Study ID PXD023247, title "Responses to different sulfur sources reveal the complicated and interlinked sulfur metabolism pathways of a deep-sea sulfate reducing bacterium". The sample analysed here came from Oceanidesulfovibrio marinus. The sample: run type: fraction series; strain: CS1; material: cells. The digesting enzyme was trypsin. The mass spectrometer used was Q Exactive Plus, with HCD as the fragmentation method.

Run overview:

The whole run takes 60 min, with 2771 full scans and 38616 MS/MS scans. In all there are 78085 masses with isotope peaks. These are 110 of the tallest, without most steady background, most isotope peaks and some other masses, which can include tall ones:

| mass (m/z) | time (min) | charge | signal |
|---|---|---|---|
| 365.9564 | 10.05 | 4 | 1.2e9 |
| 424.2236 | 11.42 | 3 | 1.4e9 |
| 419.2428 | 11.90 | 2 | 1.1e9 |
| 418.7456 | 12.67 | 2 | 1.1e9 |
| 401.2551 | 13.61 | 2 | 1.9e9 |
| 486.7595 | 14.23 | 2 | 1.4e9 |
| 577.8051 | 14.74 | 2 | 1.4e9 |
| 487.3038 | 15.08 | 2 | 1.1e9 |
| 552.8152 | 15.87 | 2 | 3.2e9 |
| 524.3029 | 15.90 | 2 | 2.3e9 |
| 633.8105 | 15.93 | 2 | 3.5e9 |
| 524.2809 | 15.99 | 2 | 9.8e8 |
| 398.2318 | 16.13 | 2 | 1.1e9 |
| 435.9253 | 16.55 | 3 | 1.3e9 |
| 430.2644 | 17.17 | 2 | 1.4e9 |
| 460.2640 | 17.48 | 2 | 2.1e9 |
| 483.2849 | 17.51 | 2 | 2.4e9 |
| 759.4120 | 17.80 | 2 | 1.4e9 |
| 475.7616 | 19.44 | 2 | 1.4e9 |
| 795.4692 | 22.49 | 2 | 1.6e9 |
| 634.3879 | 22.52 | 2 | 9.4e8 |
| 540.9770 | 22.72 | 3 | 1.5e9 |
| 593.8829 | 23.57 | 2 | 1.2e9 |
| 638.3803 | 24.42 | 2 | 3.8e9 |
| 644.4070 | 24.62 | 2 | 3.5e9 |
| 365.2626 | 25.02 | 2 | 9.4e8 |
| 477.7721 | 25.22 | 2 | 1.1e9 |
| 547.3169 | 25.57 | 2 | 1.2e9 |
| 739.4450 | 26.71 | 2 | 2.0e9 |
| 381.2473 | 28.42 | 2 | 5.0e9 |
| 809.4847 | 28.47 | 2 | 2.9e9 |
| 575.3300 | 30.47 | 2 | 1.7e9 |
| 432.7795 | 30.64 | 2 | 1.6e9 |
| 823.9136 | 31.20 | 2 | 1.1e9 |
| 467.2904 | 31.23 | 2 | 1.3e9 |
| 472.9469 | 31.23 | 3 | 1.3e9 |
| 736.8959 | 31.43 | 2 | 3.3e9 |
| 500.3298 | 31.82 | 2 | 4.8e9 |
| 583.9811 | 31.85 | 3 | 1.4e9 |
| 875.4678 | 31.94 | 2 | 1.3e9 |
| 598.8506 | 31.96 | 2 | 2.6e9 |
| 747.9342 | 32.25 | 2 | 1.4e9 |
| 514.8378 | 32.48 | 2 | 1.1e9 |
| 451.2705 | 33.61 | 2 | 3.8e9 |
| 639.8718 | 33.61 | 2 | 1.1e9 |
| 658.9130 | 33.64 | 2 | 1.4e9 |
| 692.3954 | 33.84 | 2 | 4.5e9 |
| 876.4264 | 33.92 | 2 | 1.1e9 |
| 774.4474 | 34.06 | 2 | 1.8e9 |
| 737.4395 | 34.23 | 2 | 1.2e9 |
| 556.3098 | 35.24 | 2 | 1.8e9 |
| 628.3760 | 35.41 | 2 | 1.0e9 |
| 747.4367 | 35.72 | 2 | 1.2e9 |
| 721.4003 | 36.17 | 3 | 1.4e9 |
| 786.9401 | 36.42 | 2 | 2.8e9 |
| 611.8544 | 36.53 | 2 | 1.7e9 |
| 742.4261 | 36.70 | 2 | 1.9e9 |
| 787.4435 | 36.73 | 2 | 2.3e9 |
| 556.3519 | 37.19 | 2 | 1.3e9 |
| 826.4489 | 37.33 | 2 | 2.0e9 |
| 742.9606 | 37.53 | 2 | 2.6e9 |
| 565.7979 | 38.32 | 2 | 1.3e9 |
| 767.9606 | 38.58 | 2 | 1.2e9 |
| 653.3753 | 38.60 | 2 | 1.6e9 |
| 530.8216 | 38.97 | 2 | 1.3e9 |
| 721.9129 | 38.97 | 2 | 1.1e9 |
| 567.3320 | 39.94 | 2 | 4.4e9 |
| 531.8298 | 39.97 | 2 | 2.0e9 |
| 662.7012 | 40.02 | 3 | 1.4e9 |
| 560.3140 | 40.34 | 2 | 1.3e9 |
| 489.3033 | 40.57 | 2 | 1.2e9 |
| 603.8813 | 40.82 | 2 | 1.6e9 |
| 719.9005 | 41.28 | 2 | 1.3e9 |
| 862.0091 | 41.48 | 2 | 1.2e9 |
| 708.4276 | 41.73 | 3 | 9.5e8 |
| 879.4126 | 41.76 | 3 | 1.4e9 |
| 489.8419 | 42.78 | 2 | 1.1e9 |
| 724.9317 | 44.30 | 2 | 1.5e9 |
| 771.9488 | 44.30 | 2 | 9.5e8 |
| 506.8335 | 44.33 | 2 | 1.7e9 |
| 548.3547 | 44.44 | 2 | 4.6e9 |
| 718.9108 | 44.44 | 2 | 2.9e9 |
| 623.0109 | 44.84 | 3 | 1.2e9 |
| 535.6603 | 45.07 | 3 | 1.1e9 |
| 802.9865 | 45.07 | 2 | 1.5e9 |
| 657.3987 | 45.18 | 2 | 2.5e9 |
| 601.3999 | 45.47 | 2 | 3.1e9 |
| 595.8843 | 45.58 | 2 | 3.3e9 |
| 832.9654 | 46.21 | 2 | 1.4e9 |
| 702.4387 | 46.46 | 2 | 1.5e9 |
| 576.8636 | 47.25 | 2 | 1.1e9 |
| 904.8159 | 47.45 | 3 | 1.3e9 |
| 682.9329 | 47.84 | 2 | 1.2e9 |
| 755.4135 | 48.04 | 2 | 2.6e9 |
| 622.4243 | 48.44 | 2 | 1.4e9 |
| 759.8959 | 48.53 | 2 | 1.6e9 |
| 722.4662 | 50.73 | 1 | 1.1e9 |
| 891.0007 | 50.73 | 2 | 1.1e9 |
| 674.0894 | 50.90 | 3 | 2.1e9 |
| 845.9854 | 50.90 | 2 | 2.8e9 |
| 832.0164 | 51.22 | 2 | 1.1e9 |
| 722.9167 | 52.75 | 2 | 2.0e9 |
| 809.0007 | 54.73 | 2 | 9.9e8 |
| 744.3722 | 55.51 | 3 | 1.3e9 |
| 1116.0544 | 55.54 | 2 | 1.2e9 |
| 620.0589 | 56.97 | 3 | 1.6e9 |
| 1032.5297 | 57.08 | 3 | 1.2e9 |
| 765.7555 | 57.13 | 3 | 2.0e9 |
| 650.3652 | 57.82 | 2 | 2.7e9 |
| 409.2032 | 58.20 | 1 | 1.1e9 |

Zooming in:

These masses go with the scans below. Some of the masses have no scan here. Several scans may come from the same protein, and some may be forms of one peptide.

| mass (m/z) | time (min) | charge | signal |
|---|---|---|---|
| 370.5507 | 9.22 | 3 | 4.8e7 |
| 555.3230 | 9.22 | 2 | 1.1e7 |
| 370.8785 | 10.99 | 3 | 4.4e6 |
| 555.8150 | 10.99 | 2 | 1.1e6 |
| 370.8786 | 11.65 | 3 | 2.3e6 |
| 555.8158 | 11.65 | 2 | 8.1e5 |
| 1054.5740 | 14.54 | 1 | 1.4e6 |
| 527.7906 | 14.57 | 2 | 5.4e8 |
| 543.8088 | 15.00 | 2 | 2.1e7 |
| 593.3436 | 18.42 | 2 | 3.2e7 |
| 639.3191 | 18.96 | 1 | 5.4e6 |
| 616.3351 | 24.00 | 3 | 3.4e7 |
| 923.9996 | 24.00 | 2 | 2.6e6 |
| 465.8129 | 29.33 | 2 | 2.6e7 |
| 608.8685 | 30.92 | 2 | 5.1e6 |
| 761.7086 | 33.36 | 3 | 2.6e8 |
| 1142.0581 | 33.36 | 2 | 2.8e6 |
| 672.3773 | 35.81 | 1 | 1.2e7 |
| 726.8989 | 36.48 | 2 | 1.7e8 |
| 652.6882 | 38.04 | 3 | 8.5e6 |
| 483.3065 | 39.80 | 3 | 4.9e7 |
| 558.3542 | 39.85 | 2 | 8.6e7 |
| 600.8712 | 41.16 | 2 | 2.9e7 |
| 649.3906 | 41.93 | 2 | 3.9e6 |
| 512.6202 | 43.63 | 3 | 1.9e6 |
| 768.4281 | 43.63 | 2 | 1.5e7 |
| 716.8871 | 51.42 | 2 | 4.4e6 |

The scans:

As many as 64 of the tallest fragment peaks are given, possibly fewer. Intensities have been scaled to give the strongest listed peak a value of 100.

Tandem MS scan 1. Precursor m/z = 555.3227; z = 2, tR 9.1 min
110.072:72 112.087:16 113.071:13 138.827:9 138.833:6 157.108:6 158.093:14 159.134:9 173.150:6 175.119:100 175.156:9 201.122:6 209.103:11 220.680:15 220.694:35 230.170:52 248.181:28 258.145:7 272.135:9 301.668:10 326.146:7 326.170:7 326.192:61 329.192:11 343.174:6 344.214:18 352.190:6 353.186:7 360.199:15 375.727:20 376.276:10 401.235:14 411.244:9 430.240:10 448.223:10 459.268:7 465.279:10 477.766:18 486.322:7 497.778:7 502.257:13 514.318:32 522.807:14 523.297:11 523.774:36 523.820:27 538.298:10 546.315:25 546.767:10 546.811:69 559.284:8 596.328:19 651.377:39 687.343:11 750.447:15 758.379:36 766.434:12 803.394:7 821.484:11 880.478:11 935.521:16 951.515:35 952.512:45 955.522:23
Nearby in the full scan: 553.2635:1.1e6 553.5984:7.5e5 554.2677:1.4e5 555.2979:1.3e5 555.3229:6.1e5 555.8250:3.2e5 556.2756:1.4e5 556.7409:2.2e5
Rank 1: (+229.16)-NGLHVANR - very high
Interpreted peaks: 175.119 = y1, 110.072 = H immonium, 546.811 = parent-NH3^2+, 326.192 = b4^2+, 230.170 = intact tag, 651.377 = b4, 514.318 = b3, 546.315 = parent-H2O^2+, 375.727 = b5^2+, 596.328 = y5, 344.214 = b1, 112.087 = R-NH3 immonium, 935.521 = b7, 750.447 = b5, 360.199 = y3, 401.235 = b2, 158.093 = y1-NH3, 766.434 = y7, 821.484 = b6, 272.135 = y2-NH3, 411.244 = b6^2+, 459.268 = y4, 486.322 = a3, 343.174 = y3-NH3, 157.108 = y1-H2O

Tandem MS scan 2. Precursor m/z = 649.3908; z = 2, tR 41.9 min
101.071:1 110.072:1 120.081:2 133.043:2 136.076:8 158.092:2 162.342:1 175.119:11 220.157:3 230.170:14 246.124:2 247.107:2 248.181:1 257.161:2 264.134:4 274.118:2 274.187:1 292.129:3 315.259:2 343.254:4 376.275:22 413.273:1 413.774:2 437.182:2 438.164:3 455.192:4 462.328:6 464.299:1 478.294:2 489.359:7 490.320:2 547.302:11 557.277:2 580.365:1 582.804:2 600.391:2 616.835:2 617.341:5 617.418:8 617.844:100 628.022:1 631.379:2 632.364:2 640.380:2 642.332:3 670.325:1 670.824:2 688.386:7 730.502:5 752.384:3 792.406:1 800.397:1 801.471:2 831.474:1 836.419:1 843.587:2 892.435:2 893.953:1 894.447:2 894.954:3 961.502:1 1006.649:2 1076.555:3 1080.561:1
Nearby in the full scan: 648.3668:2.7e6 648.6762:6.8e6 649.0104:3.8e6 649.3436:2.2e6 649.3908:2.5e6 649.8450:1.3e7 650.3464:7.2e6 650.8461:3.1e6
Rank 1: QYYLIQLK(+229.16) - very high
Interpreted peaks: 376.275 = y1, 230.170 = intact tag, 136.076 = Y immonium, 617.418 = y3, 489.359 = y2, 730.502 = y4, 264.134 = a2, 455.192 = b3, 292.129 = b2, 438.164 = b3-NH3, 274.118 = b2-H2O, 843.587 = y5, 600.391 = y3-NH3, 1006.649 = y6, 437.182 = b3-H2O, 640.380 = parent-H2O^2+, 101.071 = a1

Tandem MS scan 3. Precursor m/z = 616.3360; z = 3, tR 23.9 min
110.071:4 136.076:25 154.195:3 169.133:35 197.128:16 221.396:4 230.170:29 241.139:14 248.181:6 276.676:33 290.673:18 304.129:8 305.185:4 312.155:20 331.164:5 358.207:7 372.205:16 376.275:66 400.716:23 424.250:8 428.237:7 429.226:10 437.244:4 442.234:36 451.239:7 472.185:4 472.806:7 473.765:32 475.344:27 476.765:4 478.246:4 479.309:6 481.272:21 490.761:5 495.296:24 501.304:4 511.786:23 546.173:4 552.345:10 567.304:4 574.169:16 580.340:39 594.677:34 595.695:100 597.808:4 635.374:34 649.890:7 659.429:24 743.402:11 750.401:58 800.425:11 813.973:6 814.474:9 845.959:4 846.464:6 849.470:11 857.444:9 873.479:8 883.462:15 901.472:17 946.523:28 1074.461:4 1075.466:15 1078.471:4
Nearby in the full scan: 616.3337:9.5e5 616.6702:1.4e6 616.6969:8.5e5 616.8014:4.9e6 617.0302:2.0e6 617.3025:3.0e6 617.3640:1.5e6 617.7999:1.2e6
Rank 1: (+229.16)-GHGVYGTPVDC(+57.02)VK(+229.16) - very high
Interpreted peaks: 376.275 = y1, 750.401 = y4, 580.340 = b4, 442.234 = b7-H2O^2+, 169.133 = int(PV-CO), 635.374 = y3, 473.765 = y6^2+, 230.170 = intact tag, 946.523 = y6, 475.344 = y2, 136.076 = Y immonium, 400.716 = b6^2+, 481.272 = b3, 312.155 = int(PVD), 290.673 = b4^2+, 901.472 = b7, 197.128 = int(PV), 372.205 = b5^2+, 883.462 = b7-H2O, 241.139 = b3^2+, 849.470 = y5, 743.402 = b5, 800.425 = b6, 552.345 = a4, 424.250 = b2, 873.479 = a7, 451.239 = b7^2+, 490.761 = b8-H2O^2+, 597.808 = b10-H2O^2+, 110.071 = H immonium, 472.185 = int(PVDC(+57.02))

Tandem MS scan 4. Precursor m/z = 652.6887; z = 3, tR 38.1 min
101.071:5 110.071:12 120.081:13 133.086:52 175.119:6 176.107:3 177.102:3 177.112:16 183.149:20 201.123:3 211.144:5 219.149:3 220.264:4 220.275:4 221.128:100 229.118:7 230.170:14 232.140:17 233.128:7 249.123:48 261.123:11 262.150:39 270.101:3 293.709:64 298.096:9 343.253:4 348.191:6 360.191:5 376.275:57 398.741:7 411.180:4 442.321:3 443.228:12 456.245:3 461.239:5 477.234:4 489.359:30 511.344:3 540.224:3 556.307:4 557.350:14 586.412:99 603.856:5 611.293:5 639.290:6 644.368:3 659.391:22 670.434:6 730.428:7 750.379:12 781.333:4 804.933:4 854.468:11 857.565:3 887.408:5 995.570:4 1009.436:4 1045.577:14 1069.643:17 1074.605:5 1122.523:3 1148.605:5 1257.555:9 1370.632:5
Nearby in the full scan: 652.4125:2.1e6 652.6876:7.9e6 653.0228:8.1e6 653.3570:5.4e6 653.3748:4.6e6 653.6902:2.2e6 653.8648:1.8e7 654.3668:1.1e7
Rank 1: TFVEIC(+57.02)HPDTGIPLK(+229.16) - very high
Interpreted peaks: 221.128 = a2, 586.412 = y3, 293.709 = y3^2+, 376.275 = y1, 249.123 = b2, 489.359 = y2, 183.149 = int(IP-CO), 1069.643 = y8, 230.170 = intact tag, 120.081 = F immonium, 110.071 = H immonium, 854.468 = y13^2+, 298.096 = int(C(+57.02)H), 1257.555 = b11, 229.118 = int(VE), 348.191 = b3, 211.144 = int(IP), 1370.632 = b12, 887.408 = b7, 603.856 = y9^2+, 477.234 = b4, 804.933 = y12^2+, 411.180 = int(IC(+57.02)H), 540.224 = int(EIC(+57.02)H), 857.565 = y6, 270.101 = int(C(+57.02)H-CO), 201.123 = int(VE-CO)

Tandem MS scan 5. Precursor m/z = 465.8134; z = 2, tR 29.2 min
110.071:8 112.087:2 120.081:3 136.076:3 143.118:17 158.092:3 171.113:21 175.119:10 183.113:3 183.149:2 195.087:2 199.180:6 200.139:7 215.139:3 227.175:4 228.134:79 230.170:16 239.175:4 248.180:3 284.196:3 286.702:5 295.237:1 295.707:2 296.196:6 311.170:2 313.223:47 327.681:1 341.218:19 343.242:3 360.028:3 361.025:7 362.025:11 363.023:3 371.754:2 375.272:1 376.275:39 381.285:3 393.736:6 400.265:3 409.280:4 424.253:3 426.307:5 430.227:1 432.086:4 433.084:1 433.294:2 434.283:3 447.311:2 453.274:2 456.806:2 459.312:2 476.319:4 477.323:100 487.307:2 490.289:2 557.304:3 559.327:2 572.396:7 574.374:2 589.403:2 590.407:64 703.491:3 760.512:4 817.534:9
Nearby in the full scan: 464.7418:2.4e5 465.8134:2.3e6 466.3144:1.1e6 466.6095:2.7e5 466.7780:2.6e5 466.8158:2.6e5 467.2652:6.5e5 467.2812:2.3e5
Rank 1: LGGLLTK(+229.16) - very high
Interpreted peaks: 477.323 = y2, 228.134 = b3, 590.407 = y3, 313.223 = a4, 376.275 = y1, 171.113 = b2, 341.218 = b4, 143.118 = a2, 230.170 = intact tag, 817.534 = y6, 572.396 = y3-H2O, 200.139 = a3, 199.180 = int(LL-CO), 760.512 = y5, 227.175 = int(LL), 400.265 = y6-H2O^2+, 215.139 = int(LT), 343.242 = y4-H2O^2+, 703.491 = y4, 284.196 = int(GLL), 371.754 = y5-H2O^2+, 459.312 = y2-H2O, 456.806 = parent-H2O^2+

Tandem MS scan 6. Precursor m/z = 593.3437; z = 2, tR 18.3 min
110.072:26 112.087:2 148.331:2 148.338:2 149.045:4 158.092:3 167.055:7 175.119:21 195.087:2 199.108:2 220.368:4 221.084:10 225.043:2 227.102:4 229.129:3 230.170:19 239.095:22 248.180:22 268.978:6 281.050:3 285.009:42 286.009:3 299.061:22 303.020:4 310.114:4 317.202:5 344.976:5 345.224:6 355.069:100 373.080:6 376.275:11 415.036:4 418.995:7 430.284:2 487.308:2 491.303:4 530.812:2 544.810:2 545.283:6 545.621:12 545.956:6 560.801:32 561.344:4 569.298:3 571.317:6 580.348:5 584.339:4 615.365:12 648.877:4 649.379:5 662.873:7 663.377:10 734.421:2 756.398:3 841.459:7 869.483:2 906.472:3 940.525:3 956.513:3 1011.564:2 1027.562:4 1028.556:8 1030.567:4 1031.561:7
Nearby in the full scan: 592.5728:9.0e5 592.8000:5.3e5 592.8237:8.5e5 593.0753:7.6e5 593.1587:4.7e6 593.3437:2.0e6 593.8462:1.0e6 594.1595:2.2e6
Rank 1: (+229.16)-SLGQPEVAR - high
Interpreted peaks: 175.119 = y1, 230.170 = intact tag, 615.365 = b4, 841.459 = b6, 345.224 = y3, 571.317 = y5, 317.202 = b1, 584.339 = parent-H2O^2+, 756.398 = y7, 158.092 = y1-NH3, 229.129 = y2-NH3, 940.525 = b7, 430.284 = b2, 487.308 = b3, 869.483 = y8, 1011.564 = b8, 112.087 = R-NH3 immonium

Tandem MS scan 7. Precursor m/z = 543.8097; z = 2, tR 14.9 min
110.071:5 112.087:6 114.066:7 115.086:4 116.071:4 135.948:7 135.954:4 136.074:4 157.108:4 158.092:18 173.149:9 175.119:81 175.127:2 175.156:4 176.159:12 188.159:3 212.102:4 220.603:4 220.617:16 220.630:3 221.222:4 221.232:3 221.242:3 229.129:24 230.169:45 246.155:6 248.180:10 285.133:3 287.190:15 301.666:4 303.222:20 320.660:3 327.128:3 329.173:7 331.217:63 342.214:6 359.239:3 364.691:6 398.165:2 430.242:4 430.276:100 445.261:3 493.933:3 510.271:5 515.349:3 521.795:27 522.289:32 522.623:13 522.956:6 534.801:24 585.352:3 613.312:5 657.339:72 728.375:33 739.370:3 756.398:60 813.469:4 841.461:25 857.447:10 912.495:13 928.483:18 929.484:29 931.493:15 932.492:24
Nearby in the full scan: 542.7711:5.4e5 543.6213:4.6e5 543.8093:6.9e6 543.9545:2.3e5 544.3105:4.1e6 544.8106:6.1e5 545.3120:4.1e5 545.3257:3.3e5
Rank 1: (+229.16)-TPNDALAR - moderate
Interpreted peaks: 430.276 = y4, 175.119 = y1, 657.339 = b4, 331.217 = b1, 756.398 = y7, 230.169 = intact tag, 728.375 = b5, 841.461 = b6, 534.801 = parent-H2O^2+, 229.129 = y2-NH3, 303.222 = a1, 158.092 = y1-NH3, 912.495 = b7, 112.087 = R-NH3 immonium, 246.155 = y2, 342.214 = y3-NH3, 813.469 = a6, 212.102 = int(PN), 157.108 = y1-H2O, 359.239 = y3, 327.128 = int(PND), 739.370 = y7-NH3, 398.165 = int(PNDA)

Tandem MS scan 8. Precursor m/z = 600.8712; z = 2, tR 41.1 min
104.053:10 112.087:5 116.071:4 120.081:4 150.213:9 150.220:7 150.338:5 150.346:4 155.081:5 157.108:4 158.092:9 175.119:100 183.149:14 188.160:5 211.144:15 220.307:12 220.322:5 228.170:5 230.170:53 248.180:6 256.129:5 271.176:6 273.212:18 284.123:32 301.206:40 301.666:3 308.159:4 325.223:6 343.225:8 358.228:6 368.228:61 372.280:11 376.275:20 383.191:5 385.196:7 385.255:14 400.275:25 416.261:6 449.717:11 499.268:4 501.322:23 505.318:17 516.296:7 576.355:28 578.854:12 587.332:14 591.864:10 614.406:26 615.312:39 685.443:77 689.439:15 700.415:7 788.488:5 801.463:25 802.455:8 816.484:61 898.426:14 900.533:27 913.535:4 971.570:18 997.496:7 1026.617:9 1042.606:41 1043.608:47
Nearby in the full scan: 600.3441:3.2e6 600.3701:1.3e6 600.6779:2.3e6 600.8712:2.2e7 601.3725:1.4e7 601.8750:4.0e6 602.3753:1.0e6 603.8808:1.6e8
Rank 1: (+229.16)-AVTIAMPLR - very high
Interpreted peaks: 175.119 = y1, 685.443 = b5, 816.484 = b6, 368.228 = y3-NH3, 230.170 = intact tag, 301.206 = b1, 900.533 = y8, 614.406 = b4, 400.275 = b2, 801.463 = y7, 501.322 = b3, 273.212 = a1, 211.144 = int(PL), 183.149 = int(PL-CO), 587.332 = y5, 385.255 = y3, 372.280 = a2, 591.864 = parent-H2O^2+, 104.053 = M immonium, 1026.617 = b8, 158.092 = y1-NH3, 516.296 = y4, 700.415 = y6, 271.176 = y2-NH3, 112.087 = R-NH3 immonium, 788.488 = a6, 157.108 = y1-H2O, 499.268 = y4-NH3, 913.535 = b7

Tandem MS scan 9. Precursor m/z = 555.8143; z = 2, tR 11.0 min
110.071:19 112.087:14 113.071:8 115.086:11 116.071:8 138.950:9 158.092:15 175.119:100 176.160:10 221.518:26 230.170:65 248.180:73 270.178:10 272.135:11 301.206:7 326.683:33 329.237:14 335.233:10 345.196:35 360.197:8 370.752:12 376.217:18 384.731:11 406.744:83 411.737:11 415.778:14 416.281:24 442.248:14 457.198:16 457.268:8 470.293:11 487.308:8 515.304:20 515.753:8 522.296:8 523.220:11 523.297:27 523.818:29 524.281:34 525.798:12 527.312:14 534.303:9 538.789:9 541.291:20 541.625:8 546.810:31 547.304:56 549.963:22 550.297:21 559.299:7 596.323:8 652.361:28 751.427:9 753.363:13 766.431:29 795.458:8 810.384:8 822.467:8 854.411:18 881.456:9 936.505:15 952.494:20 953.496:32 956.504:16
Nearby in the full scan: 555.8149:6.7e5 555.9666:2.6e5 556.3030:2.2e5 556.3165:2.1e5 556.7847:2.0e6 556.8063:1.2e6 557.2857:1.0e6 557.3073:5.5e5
Compared with scan 1, the neutral mass is about 0.98 Da heavier. Recurring here: that scan's y1, y3, y5 and y7. Moved by the same mass, divided by the ion's charge: that scan's b1 to 345.196, b3 to 515.304, b4 to 652.361, b4^2+ to 326.683, b5 to 751.427.
Rank 1: (+229.16)-N(+0.98)GLHVANR - very high
Interpreted peaks: 175.119 = y1, 230.170 = intact tag, 547.304 = parent-NH3^2+, 345.196 = b1, 326.683 = b4^2+, 546.810 = parent-H2O^2+, 766.431 = y7, 652.361 = b4, 515.304 = b3, 110.071 = H immonium, 376.217 = b5^2+, 158.092 = y1-NH3, 936.505 = b7, 112.087 = R-NH3 immonium, 411.737 = b6^2+, 272.135 = y2-NH3, 751.427 = b5, 360.197 = y3, 487.308 = a3, 822.467 = b6, 596.323 = y5

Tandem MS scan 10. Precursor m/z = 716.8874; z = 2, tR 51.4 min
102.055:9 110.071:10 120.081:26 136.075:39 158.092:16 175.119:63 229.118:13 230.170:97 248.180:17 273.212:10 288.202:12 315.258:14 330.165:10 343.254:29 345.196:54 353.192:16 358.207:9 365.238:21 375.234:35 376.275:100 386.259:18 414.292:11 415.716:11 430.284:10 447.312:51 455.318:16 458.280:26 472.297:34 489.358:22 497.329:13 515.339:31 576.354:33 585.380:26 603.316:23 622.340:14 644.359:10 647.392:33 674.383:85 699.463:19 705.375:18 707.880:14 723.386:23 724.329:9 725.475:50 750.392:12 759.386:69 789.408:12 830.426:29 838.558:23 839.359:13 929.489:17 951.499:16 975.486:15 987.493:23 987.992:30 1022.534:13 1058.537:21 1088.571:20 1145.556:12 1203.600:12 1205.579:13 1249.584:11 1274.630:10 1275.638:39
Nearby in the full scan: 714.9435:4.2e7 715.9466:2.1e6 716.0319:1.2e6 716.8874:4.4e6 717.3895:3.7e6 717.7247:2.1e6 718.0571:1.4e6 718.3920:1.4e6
Rank 1: (+229.16)-DLWDAVESLR - very high
Interpreted peaks: 230.170 = intact tag, 674.383 = y6, 759.386 = b4, 175.119 = y1, 345.196 = b1, 375.234 = y3, 830.426 = b5, 458.280 = b2, 1058.537 = b7, 1088.571 = y9, 929.489 = b6, 158.092 = y1-NH3, 975.486 = y8, 707.880 = parent-H2O^2+, 1145.556 = b8, 288.202 = y2, 789.408 = y7, 644.359 = b3, 330.165 = int(ESL), 430.284 = a2, 358.207 = y3-NH3, 102.055 = E immonium

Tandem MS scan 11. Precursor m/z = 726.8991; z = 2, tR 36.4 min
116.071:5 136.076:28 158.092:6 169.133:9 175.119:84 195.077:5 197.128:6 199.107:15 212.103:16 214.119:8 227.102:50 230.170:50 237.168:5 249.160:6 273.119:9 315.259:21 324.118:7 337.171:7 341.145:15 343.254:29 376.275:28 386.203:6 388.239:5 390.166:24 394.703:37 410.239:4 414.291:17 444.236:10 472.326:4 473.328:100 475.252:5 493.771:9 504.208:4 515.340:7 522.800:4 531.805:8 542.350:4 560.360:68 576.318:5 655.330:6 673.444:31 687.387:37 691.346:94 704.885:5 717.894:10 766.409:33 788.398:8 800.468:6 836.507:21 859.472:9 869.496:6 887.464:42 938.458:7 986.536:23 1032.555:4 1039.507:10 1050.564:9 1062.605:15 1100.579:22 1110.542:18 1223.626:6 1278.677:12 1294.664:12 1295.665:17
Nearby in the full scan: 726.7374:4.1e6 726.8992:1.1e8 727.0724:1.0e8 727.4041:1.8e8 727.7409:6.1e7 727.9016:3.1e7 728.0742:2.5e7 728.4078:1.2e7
Rank 1: (+229.16)-LATGDLSYIDR - very high
Interpreted peaks: 175.119 = y1, 230.170 = intact tag, 687.387 = b5, 766.409 = y6, 343.254 = b1, 136.076 = Y immonium, 315.259 = a1, 1110.542 = y10, 414.291 = b2, 1278.677 = b10, 717.894 = parent-H2O^2+, 1039.507 = y9, 273.119 = y2-NH3, 1050.564 = b8, 515.340 = b3, 938.458 = y8, 386.203 = y3-NH3, 869.496 = b7-H2O, 800.468 = b6, 158.092 = y1-NH3, 1032.555 = b8-H2O

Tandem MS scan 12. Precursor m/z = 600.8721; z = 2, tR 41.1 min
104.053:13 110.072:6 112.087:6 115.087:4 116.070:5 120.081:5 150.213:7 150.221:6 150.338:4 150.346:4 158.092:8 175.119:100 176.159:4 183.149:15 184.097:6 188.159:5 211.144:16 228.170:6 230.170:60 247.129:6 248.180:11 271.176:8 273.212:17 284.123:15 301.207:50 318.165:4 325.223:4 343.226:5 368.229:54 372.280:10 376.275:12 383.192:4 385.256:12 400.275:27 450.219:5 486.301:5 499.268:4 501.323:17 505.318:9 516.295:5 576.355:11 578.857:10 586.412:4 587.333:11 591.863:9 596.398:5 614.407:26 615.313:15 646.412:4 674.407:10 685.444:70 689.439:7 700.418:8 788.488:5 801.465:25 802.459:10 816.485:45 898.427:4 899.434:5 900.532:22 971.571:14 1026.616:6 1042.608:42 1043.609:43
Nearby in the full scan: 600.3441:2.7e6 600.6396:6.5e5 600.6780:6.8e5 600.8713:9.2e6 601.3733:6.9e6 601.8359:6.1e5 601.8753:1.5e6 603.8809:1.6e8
The same precursor as scan 8 and at about the same time. Recurring here: scan 8's b8, y1, y3, y4, y5, y6, y7 and y8.
Rank 1: (+229.16)-AVTIAMPLR - very high
Interpreted peaks: 175.119 = y1, 685.444 = b5, 230.170 = intact tag, 368.229 = y3-NH3, 301.207 = b1, 816.485 = b6, 400.275 = b2, 614.407 = b4, 801.465 = y7, 900.532 = y8, 273.212 = a1, 501.323 = b3, 211.144 = int(PL), 183.149 = int(PL-CO), 104.053 = M immonium, 385.256 = y3, 587.333 = y5, 372.280 = a2, 591.863 = parent-H2O^2+, 700.418 = y6, 271.176 = y2-NH3, 158.092 = y1-NH3, 1026.616 = b8, 112.087 = R-NH3 immonium, 516.295 = y4, 596.398 = b4-H2O, 788.488 = a6, 499.268 = y4-NH3, 586.412 = a4

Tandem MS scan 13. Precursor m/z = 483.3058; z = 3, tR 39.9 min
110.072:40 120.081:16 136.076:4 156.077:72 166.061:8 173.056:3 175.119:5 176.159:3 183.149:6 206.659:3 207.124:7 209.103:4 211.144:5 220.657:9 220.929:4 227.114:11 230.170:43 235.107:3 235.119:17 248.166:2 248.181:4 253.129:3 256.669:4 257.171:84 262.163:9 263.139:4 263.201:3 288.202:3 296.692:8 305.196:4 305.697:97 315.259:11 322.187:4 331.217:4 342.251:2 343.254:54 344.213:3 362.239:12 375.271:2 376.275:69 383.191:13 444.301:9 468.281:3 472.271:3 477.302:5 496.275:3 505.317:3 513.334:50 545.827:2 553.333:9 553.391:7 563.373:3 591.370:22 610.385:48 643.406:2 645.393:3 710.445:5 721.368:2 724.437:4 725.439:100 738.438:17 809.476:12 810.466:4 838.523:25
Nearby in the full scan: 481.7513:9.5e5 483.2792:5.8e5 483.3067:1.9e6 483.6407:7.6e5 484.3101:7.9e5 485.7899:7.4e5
Rank 1: (+229.16)-LPLGDLPHK(+229.16) - very high
Interpreted peaks: 725.439 = b5, 305.697 = y3^2+, 257.171 = y2^2+, 376.275 = y1, 343.254 = b1, 513.334 = y2, 610.385 = y3, 230.170 = intact tag, 110.072 = H immonium, 838.523 = b6, 235.119 = int(PH), 383.191 = int(PLGD), 362.239 = y4^2+, 315.259 = a1, 553.333 = y8^2+, 207.124 = int(PH-CO), 553.391 = b3, 183.149 = int(PL-CO), 477.302 = parent-H2O^3+, 211.144 = int(PL), 173.056 = int(GD), 496.275 = int(PLGDL)

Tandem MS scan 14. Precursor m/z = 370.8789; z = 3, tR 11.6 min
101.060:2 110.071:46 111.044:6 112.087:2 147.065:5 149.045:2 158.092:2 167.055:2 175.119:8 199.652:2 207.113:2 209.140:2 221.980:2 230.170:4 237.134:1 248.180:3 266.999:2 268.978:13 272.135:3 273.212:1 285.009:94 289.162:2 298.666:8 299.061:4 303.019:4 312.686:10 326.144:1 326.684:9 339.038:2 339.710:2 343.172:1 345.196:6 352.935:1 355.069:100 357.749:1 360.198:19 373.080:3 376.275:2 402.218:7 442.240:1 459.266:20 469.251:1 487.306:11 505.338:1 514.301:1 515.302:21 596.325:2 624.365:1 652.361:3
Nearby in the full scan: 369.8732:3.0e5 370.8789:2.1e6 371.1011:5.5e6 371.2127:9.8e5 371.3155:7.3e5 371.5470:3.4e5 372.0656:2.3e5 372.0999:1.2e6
The same neutral mass as scan 9, in a different charge state. Recurring here: that scan's b1, b3, b4, b4^2+, y1, y3 and y5.
Rank 1: (+229.16)-N(+0.98)GLHVANR - very high
Interpreted peaks: 110.071 = H immonium, 515.302 = b3, 459.266 = y4, 360.198 = y3, 487.306 = a3, 326.684 = b4^2+, 175.119 = y1, 298.666 = y5^2+, 402.218 = b2, 345.196 = b1, 230.170 = intact tag, 652.361 = b4, 272.135 = y2-NH3, 112.087 = R-NH3 immonium, 158.092 = y1-NH3, 289.162 = y2, 596.325 = y5, 343.172 = y3-NH3, 442.240 = y4-NH3, 624.365 = a4

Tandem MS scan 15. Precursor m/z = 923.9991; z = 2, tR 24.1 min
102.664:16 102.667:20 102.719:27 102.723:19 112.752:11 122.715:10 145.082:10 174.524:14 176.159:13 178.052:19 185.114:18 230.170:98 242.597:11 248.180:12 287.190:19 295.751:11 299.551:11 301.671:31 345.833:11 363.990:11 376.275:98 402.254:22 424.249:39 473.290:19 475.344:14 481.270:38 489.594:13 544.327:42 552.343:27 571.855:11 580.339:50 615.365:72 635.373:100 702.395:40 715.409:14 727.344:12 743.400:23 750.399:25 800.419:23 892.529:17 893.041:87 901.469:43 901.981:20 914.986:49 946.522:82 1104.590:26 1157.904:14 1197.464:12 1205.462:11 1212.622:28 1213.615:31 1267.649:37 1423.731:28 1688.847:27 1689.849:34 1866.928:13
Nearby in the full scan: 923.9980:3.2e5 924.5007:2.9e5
Same neutral mass as scan 3, at another charge and at about the same time. The peaks in common include that scan's b5, b6, b7, y1, y2, y3, y4 and y6.
Rank 1: (+229.16)-GHGVYGTPVDC(+57.02)VK(+229.16) - very high
Interpreted peaks: 635.373 = y3, 230.170 = intact tag, 376.275 = y1, 946.522 = y6, 580.339 = b4, 914.986 = parent-H2O^2+, 901.469 = b7, 424.249 = b2, 481.270 = b3, 1267.649 = y9, 1213.615 = b10 13C, 1212.622 = b10, 1423.731 = y11, 552.343 = a4, 1104.590 = y8, 750.399 = y4, 800.419 = b6, 743.400 = b5, 287.190 = b1, 715.409 = a5, 475.344 = y2

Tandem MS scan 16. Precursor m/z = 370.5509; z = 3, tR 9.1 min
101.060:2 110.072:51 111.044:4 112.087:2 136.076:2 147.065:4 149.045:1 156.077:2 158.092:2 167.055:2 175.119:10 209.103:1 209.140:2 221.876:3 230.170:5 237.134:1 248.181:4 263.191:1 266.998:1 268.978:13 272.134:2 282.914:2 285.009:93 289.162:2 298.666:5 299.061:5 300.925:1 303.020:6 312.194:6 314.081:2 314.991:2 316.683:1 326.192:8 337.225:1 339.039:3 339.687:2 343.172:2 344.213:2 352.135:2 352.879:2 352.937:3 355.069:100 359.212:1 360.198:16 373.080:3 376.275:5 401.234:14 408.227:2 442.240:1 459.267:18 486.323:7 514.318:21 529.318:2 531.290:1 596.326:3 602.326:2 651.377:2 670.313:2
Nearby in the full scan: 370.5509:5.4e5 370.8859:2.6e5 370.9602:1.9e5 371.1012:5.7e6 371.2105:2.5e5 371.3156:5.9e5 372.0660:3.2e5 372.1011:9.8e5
Same neutral mass as scan 1, in a different charge state and at about the same time. Recurring here: scan 1's b2, b3, b4, b4^2+, y1, y3, y4 and y5.
Rank 1: (+229.16)-NGLHVANR - very high
Interpreted peaks: 110.072 = H immonium, 514.318 = b3, 459.267 = y4, 360.198 = y3, 401.234 = b2, 175.119 = y1, 326.192 = b4^2+, 486.323 = a3, 230.170 = intact tag, 298.666 = y5^2+, 596.326 = y5, 272.134 = y2-NH3, 344.213 = b1, 343.172 = y3-NH3, 112.087 = R-NH3 immonium, 651.377 = b4, 289.162 = y2, 158.092 = y1-NH3, 442.240 = y4-NH3

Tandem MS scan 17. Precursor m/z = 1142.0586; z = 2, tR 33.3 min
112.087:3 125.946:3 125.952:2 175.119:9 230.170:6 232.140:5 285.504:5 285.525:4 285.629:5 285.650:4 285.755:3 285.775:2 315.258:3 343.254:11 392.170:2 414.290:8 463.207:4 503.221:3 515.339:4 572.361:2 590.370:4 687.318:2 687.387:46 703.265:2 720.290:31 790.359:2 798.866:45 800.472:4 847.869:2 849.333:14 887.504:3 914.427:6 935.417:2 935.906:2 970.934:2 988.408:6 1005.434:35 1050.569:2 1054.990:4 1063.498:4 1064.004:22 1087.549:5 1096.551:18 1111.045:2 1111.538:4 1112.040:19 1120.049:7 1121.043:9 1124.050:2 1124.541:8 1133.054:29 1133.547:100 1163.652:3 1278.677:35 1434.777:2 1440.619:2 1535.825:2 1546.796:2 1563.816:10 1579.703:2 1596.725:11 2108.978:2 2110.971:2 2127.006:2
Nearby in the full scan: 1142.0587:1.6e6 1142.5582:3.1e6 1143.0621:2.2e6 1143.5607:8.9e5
Compared with scan 11, this peptide measures about 830.32 Da heavier. Recurring here: that scan's b1, b2, b3, b5, b6, b8, b10 and y1. Shifted by that mass: that scan's y6 to 1596.725 (y13 here).
Rank 1: (+229.16)-LATGDLSYIDREPC(+57.02)AC(+57.02)GR - very high
Interpreted peaks: 1133.547 = parent-NH3^2+, 687.387 = b5, 798.866 = y13^2+, 1278.677 = b10, 1005.434 = y8, 720.290 = y6, 1133.054 = parent-H2O^2+, 849.333 = y7, 1596.725 = y13, 343.254 = b1, 1563.816 = b12, 175.119 = y1, 414.290 = b2, 230.170 = intact tag, 988.408 = y8-NH3, 232.140 = y2, 515.339 = b3, 1054.990 = b17^2+, 800.472 = b6, 463.207 = y4, 1163.652 = b9, 887.504 = b7, 315.258 = a1, 112.087 = R-NH3 immonium, 1535.825 = a12, 1434.777 = b11, 935.417 = y16^2+, 392.170 = y3, 1579.703 = y13-NH3, 703.265 = y6-NH3, 1050.569 = b8, 790.359 = y13-NH3^2+, 970.934 = y17^2+, 572.361 = b4, 1546.796 = b12-NH3, 2108.978 = b17, 847.869 = y14-NH3^2+

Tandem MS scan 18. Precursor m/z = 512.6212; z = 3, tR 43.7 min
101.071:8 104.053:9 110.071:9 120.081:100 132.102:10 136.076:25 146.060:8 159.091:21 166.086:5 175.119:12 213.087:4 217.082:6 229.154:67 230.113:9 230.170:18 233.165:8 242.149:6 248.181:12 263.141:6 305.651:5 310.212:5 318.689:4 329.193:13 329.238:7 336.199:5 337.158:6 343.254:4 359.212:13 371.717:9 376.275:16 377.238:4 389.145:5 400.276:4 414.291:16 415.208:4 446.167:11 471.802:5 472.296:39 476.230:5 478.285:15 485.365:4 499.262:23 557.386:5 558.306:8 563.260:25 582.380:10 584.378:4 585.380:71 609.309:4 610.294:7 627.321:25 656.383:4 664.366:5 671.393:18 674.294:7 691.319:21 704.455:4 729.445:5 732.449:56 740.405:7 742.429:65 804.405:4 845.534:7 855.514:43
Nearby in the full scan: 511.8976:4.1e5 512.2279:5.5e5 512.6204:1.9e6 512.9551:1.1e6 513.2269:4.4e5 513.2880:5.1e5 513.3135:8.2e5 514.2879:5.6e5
Rank 1: (+229.16)-ELIFLQSM(+15.99)GPR - very high
Interpreted peaks: 120.081 = F immonium, 585.380 = b3, 732.449 = b4, 472.296 = b2, 627.321 = y6-CH4SO, 563.260 = y5, 499.262 = y5-CH4SO, 691.319 = y6, 230.170 = intact tag, 329.193 = y3, 359.212 = b1, 175.119 = y1, 104.053 = M immonium, 101.071 = Q immonium, 674.294 = y6-NH3, 740.405 = y7-CH4SO, 845.534 = b5, 242.149 = int(LQ), 337.158 = y6-H2O^2+, 476.230 = y4, 557.386 = a3, 704.455 = a4, 804.405 = y7

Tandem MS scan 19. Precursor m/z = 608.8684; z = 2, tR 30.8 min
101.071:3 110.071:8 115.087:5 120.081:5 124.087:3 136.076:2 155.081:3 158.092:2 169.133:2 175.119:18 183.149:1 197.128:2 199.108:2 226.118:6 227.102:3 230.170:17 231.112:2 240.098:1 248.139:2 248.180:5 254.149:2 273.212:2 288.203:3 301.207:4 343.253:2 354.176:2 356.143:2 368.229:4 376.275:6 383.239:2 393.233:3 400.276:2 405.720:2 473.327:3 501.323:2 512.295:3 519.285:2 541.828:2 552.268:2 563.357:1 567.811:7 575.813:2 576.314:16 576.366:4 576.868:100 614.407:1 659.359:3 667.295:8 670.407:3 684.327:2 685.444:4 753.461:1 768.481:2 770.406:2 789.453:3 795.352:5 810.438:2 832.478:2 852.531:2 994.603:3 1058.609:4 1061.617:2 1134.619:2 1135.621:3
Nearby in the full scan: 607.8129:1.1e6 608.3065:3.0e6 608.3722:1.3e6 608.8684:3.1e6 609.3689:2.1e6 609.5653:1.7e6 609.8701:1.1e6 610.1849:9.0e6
Against scan 12, the neutral mass is about 15.99 Da heavier. The peaks in common include scan 12's b1, b2, b3, b4, b5 and y1. Moved by the same mass: that scan's b6 to 832.478.
Rank 1: (+229.16)-AVTIAM(+15.99)PLR - high
Interpreted peaks: 576.868 = parent-CH4SO^2+, 175.119 = y1, 230.170 = intact tag, 301.207 = b1, 685.444 = b5, 368.229 = y3-NH3, 288.203 = y2, 473.327 = a3, 273.212 = a1, 768.481 = b6-CH4SO, 400.276 = b2, 832.478 = b6, 158.092 = y1-NH3, 852.531 = y8-CH4SO, 501.323 = b3, 753.461 = y7-CH4SO, 614.407 = b4

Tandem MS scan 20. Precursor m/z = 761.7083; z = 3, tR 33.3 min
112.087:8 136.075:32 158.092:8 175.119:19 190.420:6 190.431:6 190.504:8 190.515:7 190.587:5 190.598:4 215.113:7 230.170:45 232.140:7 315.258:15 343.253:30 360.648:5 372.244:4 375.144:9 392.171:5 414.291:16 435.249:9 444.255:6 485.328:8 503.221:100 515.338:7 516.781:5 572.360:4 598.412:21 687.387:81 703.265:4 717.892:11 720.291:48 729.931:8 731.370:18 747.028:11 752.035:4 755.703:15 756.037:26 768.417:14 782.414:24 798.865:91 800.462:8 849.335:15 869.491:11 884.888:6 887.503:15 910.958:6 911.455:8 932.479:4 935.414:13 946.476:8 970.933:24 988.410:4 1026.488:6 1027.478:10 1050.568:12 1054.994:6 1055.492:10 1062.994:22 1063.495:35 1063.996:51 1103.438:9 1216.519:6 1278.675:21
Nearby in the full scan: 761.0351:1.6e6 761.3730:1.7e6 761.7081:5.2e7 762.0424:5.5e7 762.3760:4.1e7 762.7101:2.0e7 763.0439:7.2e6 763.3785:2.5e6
The same neutral mass as scan 17, in a different charge state and at about the same time. Shared peaks include scan 17's y1, y2, y3, y6, y7, y13^2+, y16^2+ and y17^2+.
Rank 1: (+229.16)-LATGDLSYIDREPC(+57.02)AC(+57.02)GR - very high
Interpreted peaks: 503.221 = y8^2+, 798.865 = y13^2+, 687.387 = b5, 720.291 = y6, 230.170 = intact tag, 136.075 = Y immonium, 343.253 = b1, 756.037 = parent-NH3^3+, 970.933 = y17^2+, 782.414 = b12^2+, 1278.675 = b10, 175.119 = y1, 414.291 = b2, 887.503 = b7, 315.258 = a1, 755.703 = parent-H2O^3+, 849.335 = y7, 935.414 = y16^2+, 1050.568 = b8, 869.491 = b7-H2O, 717.892 = b11^2+, 1055.492 = b17^2+ 13C, 375.144 = y3-NH3, 1103.438 = y9-NH3, 911.455 = b14^2+ 13C, 112.087 = R-NH3 immonium, 158.092 = y1-NH3, 946.476 = b15^2+, 215.113 = y2-NH3, 515.338 = b3, 232.140 = y2, 910.958 = b14^2+, 884.888 = y15^2+, 1054.994 = b17^2+, 1216.519 = y10-NH3, 1026.488 = b16^2+, 360.648 = y6^2+, 392.171 = y3, 572.360 = b4, 703.265 = y6-NH3, 988.410 = y8-NH3

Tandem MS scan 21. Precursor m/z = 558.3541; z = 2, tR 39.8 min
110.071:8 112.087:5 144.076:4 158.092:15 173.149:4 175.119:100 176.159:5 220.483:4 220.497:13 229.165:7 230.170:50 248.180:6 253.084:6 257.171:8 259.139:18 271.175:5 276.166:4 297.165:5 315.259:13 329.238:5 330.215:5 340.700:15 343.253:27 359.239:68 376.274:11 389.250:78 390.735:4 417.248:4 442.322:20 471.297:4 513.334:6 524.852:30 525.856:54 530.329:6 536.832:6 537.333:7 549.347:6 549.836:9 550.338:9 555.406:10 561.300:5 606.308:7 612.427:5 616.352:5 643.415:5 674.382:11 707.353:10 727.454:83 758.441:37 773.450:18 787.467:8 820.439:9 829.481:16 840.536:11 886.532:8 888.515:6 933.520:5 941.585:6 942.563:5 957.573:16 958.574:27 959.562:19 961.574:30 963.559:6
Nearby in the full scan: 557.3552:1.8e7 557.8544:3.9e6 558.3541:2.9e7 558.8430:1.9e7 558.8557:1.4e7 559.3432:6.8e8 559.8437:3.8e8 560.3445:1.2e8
Rank 1: (+229.16)-LVLGDITR - very high
Interpreted peaks: 175.119 = y1, 727.454 = b5, 389.250 = y3, 230.170 = intact tag, 343.253 = b1, 442.322 = b2, 773.450 = y7, 259.139 = y2-NH3, 158.092 = y1-NH3, 315.259 = a1, 840.536 = b6, 674.382 = y6, 555.406 = b3, 550.338 = parent-NH3^2+ 13C, 549.836 = parent-NH3^2+, 549.347 = parent-H2O^2+, 941.585 = b7, 112.087 = R-NH3 immonium, 612.427 = b4, 561.300 = y5, 276.166 = y2

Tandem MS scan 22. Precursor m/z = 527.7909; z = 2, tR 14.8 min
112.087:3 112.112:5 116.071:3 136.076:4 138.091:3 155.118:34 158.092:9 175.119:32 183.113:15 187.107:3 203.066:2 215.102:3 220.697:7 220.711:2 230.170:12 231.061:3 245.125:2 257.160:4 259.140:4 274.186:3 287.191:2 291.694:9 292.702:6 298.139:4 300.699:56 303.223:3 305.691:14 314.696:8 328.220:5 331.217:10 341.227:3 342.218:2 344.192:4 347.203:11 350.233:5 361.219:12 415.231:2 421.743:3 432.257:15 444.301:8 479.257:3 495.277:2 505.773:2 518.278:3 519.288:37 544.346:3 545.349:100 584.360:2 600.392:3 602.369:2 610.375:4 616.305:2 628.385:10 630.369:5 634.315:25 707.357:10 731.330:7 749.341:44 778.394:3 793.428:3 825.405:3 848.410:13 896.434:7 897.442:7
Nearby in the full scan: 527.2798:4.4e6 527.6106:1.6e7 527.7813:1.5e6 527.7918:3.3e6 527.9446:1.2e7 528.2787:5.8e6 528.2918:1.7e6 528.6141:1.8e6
Rank 1: (+229.16)-TEGIYSR - high
Interpreted peaks: 175.119 = y1, 230.170 = intact tag, 331.217 = b1, 158.092 = y1-NH3, 630.369 = b4, 136.076 = Y immonium, 303.223 = a1, 112.087 = R-NH3 immonium, 793.428 = b5, 602.369 = a4, 245.125 = y2-NH3

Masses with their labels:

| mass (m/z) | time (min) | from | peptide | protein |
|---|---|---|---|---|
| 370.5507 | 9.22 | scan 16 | (+229.16)-NGLHVANR | Phenylacetate--CoA ligase (A0A6P1ZHX6) |
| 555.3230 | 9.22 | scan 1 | (+229.16)-NGLHVANR | Phenylacetate--CoA ligase (A0A6P1ZHX6) |
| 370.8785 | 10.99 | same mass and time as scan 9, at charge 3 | (+229.16)-N(+0.98)GLHVANR | Phenylacetate--CoA ligase (A0A6P1ZHX6) |
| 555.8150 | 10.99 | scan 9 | (+229.16)-N(+0.98)GLHVANR | Phenylacetate--CoA ligase (A0A6P1ZHX6) |
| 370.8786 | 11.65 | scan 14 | (+229.16)-N(+0.98)GLHVANR | Phenylacetate--CoA ligase (A0A6P1ZHX6) |
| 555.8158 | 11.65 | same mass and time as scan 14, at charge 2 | (+229.16)-N(+0.98)GLHVANR | Phenylacetate--CoA ligase (A0A6P1ZHX6) |
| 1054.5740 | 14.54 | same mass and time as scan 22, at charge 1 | (+229.16)-TEGIYSR | Phenylacetate--CoA ligase (A0A6P1ZHX6) |
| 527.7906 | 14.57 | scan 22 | (+229.16)-TEGIYSR | Phenylacetate--CoA ligase (A0A6P1ZHX6) |
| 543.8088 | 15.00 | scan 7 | (+229.16)-TPNDALAR (uncertain) | histidine kinase (A0ABX6ND74), if the peptide is right |
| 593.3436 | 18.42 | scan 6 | (+229.16)-SLGQPEVAR | histidine kinase (A0ABX6ND74) |
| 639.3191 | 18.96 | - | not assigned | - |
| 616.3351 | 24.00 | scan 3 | (+229.16)-GHGVYGTPVDC(+57.02)VK(+229.16) | surE |
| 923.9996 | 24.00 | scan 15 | (+229.16)-GHGVYGTPVDC(+57.02)VK(+229.16) | surE |
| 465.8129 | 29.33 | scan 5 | LGGLLTK(+229.16) | Phenylacetate--CoA ligase (A0A6P1ZHX6) |
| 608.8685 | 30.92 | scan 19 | (+229.16)-AVTIAM(+15.99)PLR | surE |
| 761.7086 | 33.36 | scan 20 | (+229.16)-LATGDLSYIDREPC(+57.02)AC(+57.02)GR | Phenylacetate--CoA ligase (A0A6P1ZHX6) |
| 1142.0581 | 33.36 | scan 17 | (+229.16)-LATGDLSYIDREPC(+57.02)AC(+57.02)GR | Phenylacetate--CoA ligase (A0A6P1ZHX6) |
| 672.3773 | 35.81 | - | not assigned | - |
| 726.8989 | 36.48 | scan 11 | (+229.16)-LATGDLSYIDR | Phenylacetate--CoA ligase (A0A6P1ZHX6) |
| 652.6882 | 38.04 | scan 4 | TFVEIC(+57.02)HPDTGIPLK(+229.16) | Phenylacetate--CoA ligase (A0A6P1ZHX6) |
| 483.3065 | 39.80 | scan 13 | (+229.16)-LPLGDLPHK(+229.16) | surE |
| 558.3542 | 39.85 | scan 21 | (+229.16)-LVLGDITR | histidine kinase (A0ABX6ND74) |
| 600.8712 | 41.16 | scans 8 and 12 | (+229.16)-AVTIAMPLR | surE |
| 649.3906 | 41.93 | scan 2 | QYYLIQLK(+229.16) | Phenylacetate--CoA ligase (A0A6P1ZHX6) |
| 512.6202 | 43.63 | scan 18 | (+229.16)-ELIFLQSM(+15.99)GPR | Phenylacetate--CoA ligase (A0A6P1ZHX6) |
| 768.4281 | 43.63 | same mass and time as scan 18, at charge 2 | (+229.16)-ELIFLQSM(+15.99)GPR | Phenylacetate--CoA ligase (A0A6P1ZHX6) |
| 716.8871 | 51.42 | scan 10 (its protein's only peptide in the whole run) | (+229.16)-DLWDAVESLR | Haemolysin XhlA (A0A6P1ZHI9) (rests on one peptide) |

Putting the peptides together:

- Scans 1, 2, 4, 5, 9, 11, 14, 16, 17, 18, 20 and 22: 8 peptides of Phenylacetate--CoA ligase (DQK91_10110, A0A6P1ZHX6). These scans cover residues 7-13, 24-31, 74-91, 256-278 and 299-316 of its 421 residues.
- Scans 3, 8, 12, 13, 15 and 19: 3 peptides of 5'-nucleotidase SurE (surE, A0ABX6NFR0). These scans cover residues 45-53, 64-76 and 151-159 of its 251 residues.
- Scans 6 and 21: 2 peptides of histidine kinase (E8L03_01610, A0ABX6ND74). These scans cover residues 227-234 and 246-254 of its 1483 residues. Scan 7 may belong here too.